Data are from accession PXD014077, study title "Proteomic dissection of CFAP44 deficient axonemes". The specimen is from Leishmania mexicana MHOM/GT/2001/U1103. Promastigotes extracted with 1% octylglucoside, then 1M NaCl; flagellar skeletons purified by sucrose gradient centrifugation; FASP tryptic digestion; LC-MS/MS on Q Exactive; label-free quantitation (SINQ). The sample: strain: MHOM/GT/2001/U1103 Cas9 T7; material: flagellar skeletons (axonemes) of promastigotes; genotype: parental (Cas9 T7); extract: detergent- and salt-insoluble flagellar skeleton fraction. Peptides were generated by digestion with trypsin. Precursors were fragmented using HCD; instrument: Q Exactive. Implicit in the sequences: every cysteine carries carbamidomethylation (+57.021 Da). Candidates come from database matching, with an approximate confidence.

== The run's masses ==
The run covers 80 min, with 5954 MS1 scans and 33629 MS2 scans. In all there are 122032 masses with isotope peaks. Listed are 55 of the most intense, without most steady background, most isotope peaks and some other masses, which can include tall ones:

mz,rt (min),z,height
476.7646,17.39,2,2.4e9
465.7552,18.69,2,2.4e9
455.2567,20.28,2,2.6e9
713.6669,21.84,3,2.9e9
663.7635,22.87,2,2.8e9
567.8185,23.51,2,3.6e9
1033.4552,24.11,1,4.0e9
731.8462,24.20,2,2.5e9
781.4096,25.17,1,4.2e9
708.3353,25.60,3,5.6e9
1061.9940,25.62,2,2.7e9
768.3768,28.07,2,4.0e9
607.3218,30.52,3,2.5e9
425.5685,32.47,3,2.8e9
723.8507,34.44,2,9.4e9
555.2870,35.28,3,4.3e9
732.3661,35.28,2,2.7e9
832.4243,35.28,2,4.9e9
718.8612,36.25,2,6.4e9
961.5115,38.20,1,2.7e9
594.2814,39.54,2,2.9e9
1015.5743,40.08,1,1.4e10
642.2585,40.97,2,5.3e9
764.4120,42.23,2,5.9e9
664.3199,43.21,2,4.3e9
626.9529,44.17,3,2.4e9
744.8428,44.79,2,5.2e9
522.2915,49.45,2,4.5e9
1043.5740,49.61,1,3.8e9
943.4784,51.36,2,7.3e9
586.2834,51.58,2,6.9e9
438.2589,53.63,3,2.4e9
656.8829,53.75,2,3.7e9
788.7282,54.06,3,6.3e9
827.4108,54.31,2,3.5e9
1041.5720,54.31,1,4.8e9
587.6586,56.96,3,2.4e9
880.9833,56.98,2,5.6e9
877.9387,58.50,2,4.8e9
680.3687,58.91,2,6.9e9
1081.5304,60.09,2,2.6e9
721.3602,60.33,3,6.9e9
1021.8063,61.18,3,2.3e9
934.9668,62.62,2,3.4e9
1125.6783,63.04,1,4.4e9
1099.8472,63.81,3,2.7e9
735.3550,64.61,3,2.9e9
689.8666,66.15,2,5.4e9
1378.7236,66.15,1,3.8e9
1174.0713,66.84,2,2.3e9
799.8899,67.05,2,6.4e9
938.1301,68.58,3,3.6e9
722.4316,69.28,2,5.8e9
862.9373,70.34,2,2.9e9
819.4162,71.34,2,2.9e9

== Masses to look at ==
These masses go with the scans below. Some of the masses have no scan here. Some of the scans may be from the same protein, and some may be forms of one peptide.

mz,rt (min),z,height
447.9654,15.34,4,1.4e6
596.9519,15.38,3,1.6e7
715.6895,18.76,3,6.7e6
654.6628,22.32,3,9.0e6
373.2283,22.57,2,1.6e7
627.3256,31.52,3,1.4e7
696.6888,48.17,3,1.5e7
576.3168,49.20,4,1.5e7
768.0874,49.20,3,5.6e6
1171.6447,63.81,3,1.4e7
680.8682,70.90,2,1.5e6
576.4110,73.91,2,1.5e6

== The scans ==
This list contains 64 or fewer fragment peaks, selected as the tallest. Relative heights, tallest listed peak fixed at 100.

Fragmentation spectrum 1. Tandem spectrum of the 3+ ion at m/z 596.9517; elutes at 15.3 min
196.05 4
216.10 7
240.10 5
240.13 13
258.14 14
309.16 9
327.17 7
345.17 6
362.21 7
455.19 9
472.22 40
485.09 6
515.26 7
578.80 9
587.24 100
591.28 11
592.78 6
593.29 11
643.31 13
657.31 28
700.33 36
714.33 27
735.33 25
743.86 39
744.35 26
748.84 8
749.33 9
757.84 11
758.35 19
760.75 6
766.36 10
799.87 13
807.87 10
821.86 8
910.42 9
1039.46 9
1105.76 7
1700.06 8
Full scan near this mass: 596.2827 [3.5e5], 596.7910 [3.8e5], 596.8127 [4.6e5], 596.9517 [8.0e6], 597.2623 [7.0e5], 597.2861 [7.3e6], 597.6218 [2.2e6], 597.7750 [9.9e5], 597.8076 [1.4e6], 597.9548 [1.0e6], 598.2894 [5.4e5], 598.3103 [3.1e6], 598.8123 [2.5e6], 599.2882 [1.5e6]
Peak assignments:
- 362.21: y3 +SQK
- 472.22: b4
- 587.24: b5 +D
- 700.33: b6 +L
- 592.78: b10(2+)
- 657.31: b11(2+) +E
- 714.33: b12(2+) +N
- 757.84: b13(2+) +S
- 821.86: b14(2+) +Q
- 258.14: y2-NH3
- 593.29: y10-NH3(2+)
- 807.87: y14-H2O(2+)
- 455.19: b4-NH3
- 910.42: b8-NH3
- 748.84: b13-H2O(2+)
- 749.33: b13-NH3(2+)
- 591.28: precursor-NH3(3+)
- 216.10: internal SQ
- 758.35: b13(2+) 13C
Rank 1: RAEDDLAREQENSQK, 99%
From: 200 kDa antigen p200 (LMXM_30_3110, E9B2B1)

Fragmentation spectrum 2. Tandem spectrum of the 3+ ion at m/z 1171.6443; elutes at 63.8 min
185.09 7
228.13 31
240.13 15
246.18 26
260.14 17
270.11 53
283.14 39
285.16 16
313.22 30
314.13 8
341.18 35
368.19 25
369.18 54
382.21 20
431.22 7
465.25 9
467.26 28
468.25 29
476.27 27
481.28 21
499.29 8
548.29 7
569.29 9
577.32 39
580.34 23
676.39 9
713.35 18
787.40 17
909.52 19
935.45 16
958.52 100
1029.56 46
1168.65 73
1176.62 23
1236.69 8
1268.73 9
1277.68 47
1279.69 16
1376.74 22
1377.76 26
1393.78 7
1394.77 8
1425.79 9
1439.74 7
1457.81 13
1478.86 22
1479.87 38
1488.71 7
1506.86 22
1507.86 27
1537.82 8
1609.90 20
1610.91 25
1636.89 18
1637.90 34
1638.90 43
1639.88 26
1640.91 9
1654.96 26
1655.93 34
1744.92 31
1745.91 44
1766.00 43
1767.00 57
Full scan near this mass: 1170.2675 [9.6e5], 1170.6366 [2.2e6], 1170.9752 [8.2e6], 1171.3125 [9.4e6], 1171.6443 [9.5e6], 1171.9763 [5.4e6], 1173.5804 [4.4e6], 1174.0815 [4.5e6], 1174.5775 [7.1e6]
Peak assignments: none
Rank 1: unassigned

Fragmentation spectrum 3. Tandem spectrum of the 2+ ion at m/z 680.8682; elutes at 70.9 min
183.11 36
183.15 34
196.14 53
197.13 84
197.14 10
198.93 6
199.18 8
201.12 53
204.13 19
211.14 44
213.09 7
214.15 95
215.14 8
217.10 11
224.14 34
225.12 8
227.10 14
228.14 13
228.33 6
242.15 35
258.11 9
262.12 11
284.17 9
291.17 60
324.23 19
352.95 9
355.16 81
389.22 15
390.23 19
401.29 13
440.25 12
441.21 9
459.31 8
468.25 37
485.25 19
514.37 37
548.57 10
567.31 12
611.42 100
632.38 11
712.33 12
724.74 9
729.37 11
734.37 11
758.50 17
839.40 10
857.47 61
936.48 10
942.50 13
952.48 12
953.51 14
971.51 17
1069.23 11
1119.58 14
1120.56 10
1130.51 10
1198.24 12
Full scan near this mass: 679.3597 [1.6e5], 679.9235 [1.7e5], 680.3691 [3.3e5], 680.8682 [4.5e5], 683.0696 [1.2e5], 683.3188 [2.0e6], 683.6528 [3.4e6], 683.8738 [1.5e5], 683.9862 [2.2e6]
Peak assignments: none
Rank 1: no confident match

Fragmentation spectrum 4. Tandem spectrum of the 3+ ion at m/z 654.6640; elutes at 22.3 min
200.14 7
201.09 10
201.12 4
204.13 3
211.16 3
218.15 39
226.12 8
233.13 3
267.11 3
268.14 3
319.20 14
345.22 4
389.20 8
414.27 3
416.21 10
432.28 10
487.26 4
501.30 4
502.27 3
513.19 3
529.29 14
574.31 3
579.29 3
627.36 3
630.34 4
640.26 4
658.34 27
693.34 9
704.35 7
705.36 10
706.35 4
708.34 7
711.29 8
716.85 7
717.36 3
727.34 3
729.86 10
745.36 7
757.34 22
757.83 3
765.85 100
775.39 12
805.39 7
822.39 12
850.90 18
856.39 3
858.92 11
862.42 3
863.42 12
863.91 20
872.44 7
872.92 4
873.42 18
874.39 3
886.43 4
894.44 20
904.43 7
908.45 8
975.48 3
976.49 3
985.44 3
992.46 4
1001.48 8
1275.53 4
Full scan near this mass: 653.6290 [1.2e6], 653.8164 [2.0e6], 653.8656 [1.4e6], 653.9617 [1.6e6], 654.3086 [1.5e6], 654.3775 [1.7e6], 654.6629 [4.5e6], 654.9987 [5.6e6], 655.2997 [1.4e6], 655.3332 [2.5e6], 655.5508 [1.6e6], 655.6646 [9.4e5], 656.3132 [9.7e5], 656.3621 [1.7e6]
Peak assignments:
- 218.15: y2 +AK
- 319.20: y3 +T
- 432.28: y4 +L
- 805.39: y7 +EED
- 416.21: b3 +RVC
- 529.29: b4 +I
- 658.34: b5 +E
- 745.36: b6 +S
- 873.42: b7 +Q
- 1001.48: b8 +Q
- 579.29: b9(2+) +R
- 708.34: b11(2+) +EE
- 765.85: b12(2+) +D
- 822.39: b13(2+) +L
- 872.92: b14(2+) +T
- 908.45: b15(2+) +A
- 200.14: y2-H2O
- 201.12: y2-NH3
- 414.27: y4-H2O
- 894.44: y15-H2O(2+)
- 856.39: b7-NH3
- 757.34: b12-NH3(2+)
- 863.91: b14-H2O(2+)
- 501.30: a4
- 630.34: a5
Rank 1: RVCIESQQREEDLTAK, 99%
From: 200 kDa antigen p200 (LMXM_30_3110, E9B2B1)

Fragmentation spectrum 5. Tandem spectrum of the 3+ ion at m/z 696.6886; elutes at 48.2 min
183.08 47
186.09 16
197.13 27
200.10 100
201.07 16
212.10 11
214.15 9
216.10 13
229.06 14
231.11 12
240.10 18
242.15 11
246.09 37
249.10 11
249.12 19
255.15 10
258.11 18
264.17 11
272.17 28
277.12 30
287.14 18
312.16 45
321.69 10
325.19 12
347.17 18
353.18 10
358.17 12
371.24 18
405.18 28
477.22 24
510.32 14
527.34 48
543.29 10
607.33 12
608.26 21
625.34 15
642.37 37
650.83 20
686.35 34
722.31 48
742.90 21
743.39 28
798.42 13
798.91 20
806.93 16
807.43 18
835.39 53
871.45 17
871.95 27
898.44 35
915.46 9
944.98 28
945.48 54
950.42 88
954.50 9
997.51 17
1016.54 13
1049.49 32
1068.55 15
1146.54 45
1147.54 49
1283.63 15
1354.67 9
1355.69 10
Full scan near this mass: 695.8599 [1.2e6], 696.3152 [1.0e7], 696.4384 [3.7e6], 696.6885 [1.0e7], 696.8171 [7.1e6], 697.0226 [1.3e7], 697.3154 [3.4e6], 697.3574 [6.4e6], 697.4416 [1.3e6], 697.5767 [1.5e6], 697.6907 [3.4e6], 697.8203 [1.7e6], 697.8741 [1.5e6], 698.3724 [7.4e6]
Peak assignments:
- 272.17: y2 +PR
- 371.24: y3 +V
- 527.34: y4 +R
- 264.17: y4(2+)
- 642.37: y5 +D
- 321.69: y5(2+)
- 915.46: y8 +SAD
- 543.29: y10(2+) +AV
- 650.83: y12(2+) +SQ
- 686.35: y13(2+) +A
- 742.90: y14(2+) +L
- 806.93: y15(2+) +Q
- 871.45: y16(2+) +E
- 944.98: y17(2+) +F
- 200.10: b2 +AQ
- 347.17: b3 +F
- 255.15: y2-NH3
- 510.32: y4-NH3
- 625.34: y5-NH3
- 898.44: y8-NH3
- 997.51: y9-NH3
- 1068.55: y10-NH3
- 1283.63: y12-NH3
- 1354.67: y13-NH3
- 798.42: y15-NH3(2+)
- 183.08: b2-NH3
- 287.14: internal ASQ
- 358.17: internal ASQA
- 405.18: internal QFE
- 743.39: y14(2+) 13C
- 798.91: y15-NH3(2+) 13C
- 807.43: y15(2+) 13C
- 871.95: y16(2+) 13C
- 945.48: y17(2+) 13C
- 1355.69: y13-NH3 13C
Rank 1: AQFEQLASQAVSADDRVPR, 99%
From: 200 kDa antigen p200 (LMXM_30_3110, E9B2B1)
Likely also present: MNPVDINMGNMR, 2+, precursor 696.31. Ions: b2 246.09, y4 477.22, y6 722.31, y7 835.39, y8 950.42, y9 1049.49, y10 1146.54

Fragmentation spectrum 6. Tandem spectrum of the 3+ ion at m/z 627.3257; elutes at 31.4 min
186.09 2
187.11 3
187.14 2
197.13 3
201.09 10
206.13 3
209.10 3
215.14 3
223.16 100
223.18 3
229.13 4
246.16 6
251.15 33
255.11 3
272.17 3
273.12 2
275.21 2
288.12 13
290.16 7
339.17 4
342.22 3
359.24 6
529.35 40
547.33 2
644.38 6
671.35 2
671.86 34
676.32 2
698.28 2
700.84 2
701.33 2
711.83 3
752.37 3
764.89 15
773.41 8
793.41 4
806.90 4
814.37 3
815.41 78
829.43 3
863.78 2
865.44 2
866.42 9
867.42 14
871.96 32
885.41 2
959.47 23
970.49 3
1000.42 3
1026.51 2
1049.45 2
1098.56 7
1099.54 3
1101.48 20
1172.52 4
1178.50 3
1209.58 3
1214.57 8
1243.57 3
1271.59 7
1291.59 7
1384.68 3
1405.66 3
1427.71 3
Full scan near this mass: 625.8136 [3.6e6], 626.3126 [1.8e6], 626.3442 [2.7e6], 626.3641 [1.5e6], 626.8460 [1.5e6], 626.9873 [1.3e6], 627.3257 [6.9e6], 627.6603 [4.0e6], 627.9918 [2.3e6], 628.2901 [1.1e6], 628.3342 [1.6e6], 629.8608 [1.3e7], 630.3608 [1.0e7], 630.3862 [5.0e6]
Peak assignments:
- 246.16: y2 +AR
- 359.24: y3 +L
- 529.35: y5 +AV
- 644.38: y6 +D
- 773.41: y7 +E
- 959.47: y9 +GE
- 671.86: y12(2+) +VQR
- 764.89: y14(2+) +AD
- 815.41: y15(2+) +T
- 871.96: y16(2+) +I
- 251.15: b2 +HI
- 676.32: b12(2+)
- 711.83: b13(2+) +A
- 229.13: y2-NH3
- 342.22: y3-NH3
- 1098.56: y10-NH3
- 806.90: y15-NH3(2+)
- 223.16: a2
- 187.14: internal IT-CO
- 197.13: internal IT-H2O
- 215.14: internal IT
- 288.12: internal TAD
Rank 1: HITADVQRGEEDAVLAR, 99%
From: 200 kDa antigen p200 (LMXM_30_3110, E9B2B1)

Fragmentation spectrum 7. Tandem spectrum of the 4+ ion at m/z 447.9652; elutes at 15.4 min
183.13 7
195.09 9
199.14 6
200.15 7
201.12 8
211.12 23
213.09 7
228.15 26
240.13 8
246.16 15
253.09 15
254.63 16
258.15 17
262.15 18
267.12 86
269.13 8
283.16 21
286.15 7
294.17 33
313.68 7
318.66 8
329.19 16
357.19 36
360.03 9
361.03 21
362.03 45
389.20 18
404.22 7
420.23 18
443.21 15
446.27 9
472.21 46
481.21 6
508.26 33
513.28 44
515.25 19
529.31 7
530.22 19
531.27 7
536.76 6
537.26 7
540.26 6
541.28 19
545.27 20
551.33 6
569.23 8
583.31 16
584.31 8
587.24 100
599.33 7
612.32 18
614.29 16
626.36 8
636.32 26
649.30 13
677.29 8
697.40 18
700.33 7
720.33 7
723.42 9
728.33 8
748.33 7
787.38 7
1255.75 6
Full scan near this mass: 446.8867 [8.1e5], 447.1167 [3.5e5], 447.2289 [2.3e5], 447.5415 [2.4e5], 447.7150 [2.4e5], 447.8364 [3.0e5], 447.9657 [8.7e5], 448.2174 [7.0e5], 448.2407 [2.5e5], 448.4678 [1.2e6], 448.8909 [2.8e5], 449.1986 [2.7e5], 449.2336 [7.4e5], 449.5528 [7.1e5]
The same neutral mass as scan 1, at another charge and at about the same time. Shared peaks include that scan's b4, b5 and b6.
Peak assignments:
- 545.27: y9(2+)
- 228.15: b2 +RA
- 357.19: b3 +E
- 472.21: b4 +D
- 587.24: b5 +D
- 700.33: b6 +L
- 258.15: y2-NH3
- 536.76: y9-NH3(2+)
- 211.12: b2-NH3
- 569.23: b5-H2O
- 200.15: a2
- 329.19: a3
- 537.26: y9-NH3(2+) 13C
Rank 1: RAEDDLAREQENSQK, 90%
From: 200 kDa antigen p200 (LMXM_30_3110, E9B2B1)

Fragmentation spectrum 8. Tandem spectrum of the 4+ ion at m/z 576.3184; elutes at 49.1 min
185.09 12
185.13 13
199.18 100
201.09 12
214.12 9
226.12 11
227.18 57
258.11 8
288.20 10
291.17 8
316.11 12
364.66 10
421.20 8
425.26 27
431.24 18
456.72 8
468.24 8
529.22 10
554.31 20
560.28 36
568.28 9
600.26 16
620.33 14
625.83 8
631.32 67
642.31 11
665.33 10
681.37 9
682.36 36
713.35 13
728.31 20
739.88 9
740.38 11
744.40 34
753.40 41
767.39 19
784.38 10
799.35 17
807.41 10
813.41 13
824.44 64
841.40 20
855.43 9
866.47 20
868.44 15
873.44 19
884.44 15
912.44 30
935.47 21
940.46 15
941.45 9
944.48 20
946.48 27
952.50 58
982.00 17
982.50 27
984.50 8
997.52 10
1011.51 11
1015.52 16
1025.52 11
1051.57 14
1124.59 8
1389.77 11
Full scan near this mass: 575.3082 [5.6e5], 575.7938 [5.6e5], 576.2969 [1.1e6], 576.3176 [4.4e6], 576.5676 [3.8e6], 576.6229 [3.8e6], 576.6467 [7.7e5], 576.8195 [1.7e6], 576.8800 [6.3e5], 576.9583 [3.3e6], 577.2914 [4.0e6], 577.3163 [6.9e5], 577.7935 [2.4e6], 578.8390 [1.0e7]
Peak assignments:
- 288.20: y2 +LR
- 425.26: y3 +H
- 554.31: y4 +E
- 682.36: y5 +Q
- 753.40: y6 +A
- 824.44: y7 +A
- 952.50: y8 +Q
- 1051.57: y9 +V
- 1389.77: y12 +PQL
- 866.47: y15(2+) +GER
- 946.48: y16(2+) +C
- 982.00: y17(2+) +A
- 227.18: b2 +LL
- 665.33: y5-NH3
- 807.41: y7-NH3
- 935.47: y8-NH3
- 199.18: a2
- 185.13: internal LA
- 226.12: internal PQ
- 258.11: internal QE
- 982.50: y17(2+) 13C
Rank 1: LLLACGERPQLVQAAQEHLR, 99%
From: Uncharacterized protein (LMXM_25_1980, E9AXT0)

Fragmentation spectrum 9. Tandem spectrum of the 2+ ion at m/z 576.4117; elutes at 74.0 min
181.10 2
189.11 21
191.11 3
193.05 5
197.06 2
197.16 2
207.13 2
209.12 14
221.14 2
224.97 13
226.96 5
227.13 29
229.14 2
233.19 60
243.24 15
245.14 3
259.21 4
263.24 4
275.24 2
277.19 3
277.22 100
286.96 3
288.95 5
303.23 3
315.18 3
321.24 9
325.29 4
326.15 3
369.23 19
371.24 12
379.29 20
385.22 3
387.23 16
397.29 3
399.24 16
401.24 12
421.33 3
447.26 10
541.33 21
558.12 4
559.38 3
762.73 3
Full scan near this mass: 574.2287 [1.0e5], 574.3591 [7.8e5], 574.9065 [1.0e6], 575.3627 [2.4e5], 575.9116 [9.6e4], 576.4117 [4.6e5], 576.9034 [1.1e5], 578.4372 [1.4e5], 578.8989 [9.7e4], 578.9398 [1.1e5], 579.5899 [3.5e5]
Peak assignments: none
Rank 1: unidentified

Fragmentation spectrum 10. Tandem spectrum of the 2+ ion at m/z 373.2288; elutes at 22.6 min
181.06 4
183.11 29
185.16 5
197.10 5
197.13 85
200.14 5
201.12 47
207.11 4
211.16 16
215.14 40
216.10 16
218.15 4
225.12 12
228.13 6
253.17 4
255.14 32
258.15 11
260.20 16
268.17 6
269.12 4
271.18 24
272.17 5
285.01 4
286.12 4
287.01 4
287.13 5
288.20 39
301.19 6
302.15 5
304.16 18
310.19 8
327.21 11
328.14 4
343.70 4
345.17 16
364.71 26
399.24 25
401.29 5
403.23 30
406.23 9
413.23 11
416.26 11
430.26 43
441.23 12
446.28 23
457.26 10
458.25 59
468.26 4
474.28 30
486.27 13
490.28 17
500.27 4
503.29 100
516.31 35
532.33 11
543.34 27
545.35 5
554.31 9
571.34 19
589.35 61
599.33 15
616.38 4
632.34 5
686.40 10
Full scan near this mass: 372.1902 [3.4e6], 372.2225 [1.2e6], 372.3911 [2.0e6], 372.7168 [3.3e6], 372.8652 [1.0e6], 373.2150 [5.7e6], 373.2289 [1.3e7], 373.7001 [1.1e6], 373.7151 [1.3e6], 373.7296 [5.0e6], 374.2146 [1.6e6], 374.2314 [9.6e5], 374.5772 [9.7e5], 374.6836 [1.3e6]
Peak assignments:
- 288.20: y2 +LR
- 401.29: y3 +L
- 545.35: y5 +GS
- 201.12: b2 +SL
- 258.15: b3 +G
- 458.25: b5 +SL
- 571.34: b6 +L
- 271.18: y2-NH3
- 183.11: b2-H2O
- 364.71: precursor-NH3(2+)
Rank 1: SLGSLLR, 25%
From: Uncharacterized protein (LMXM_08_1218, E9AMJ3), if the peptide is right

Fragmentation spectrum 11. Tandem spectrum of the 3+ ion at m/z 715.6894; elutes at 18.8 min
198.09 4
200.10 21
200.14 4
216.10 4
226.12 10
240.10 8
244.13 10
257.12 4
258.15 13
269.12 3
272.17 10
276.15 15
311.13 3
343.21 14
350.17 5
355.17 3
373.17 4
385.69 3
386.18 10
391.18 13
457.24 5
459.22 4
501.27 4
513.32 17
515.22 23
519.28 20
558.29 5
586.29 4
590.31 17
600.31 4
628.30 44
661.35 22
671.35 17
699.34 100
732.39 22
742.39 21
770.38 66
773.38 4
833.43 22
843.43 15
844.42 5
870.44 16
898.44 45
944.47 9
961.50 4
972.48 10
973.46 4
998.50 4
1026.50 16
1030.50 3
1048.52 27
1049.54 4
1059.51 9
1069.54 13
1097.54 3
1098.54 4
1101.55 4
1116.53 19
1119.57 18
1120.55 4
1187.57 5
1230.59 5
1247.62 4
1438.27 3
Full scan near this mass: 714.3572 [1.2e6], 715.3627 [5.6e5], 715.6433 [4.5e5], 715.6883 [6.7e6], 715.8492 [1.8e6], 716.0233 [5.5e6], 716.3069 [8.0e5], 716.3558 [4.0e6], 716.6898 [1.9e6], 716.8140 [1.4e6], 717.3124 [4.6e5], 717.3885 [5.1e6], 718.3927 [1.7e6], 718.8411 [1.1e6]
Peak assignments:
- 276.15: y2 +EK
- 391.18: y3 +D
- 519.28: y4 +K
- 590.31: y5 +A
- 661.35: y6 +A
- 732.39: y7 +A
- 833.43: y8 +T
- 961.50: y9 +Q
- 1048.52: y10 +S
- 1119.57: y11 +A
- 1247.62: y12 +Q
- 386.18: b3 +RND
- 515.22: b4 +E
- 628.30: b5 +L
- 699.34: b6 +A
- 350.17: b6(2+)
- 770.38: b7 +A
- 385.69: b7(2+)
- 898.44: b8 +Q
- 1026.50: b9 +Q
- 1097.54: b10 +A
- 258.15: y2-H2O
- 373.17: y3-H2O
- 501.27: y4-H2O
- 944.47: y9-NH3
- 1101.55: y11-H2O
- 1230.59: y12-NH3
- 742.39: a7
- 870.44: a8
- 998.50: a9
- 1069.54: a10
- 198.09: internal SQ-H2O
- 200.10: internal AQ
- 200.14: internal AK
- 216.10: internal SQ
- 244.13: internal KD
- 257.12: internal QQ
Rank 1: RNDELAAQQASQTAAAKDEK, 99%
From: 200 kDa antigen p200 (LMXM_30_3110, E9B2B1)

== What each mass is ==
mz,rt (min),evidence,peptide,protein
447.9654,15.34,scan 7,RAEDDLAREQENSQK,200 kDa antigen p200 (E9B2B1)
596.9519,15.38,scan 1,RAEDDLAREQENSQK,200 kDa antigen p200 (E9B2B1)
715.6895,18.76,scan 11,RNDELAAQQASQTAAAKDEK,200 kDa antigen p200 (E9B2B1)
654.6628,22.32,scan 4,RVCIESQQREEDLTAK,200 kDa antigen p200 (E9B2B1)
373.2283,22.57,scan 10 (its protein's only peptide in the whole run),SLGSLLR (only a guess),"Uncharacterized protein (E9AMJ3), if the peptide is right (rests on one peptide)"
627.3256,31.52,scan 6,HITADVQRGEEDAVLAR,200 kDa antigen p200 (E9B2B1)
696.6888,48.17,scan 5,AQFEQLASQAVSADDRVPR,200 kDa antigen p200 (E9B2B1)
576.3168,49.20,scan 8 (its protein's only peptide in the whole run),LLLACGERPQLVQAAQEHLR,Uncharacterized protein (E9AXT0) (rests on one peptide)
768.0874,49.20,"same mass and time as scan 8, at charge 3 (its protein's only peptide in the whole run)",LLLACGERPQLVQAAQEHLR,Uncharacterized protein (E9AXT0) (rests on one peptide)
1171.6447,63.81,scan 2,unknown,-
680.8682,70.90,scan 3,unknown,-
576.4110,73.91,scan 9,unknown,-

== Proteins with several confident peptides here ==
- Scans 1, 4, 5, 6, 7 and 11: 5 peptides of 200 kDa antigen p200 (LMXM_30_3110, E9B2B1). These scans cover residues 143-159, 192-207, 231-245, 305-324 and 503-521 of its 846 residues.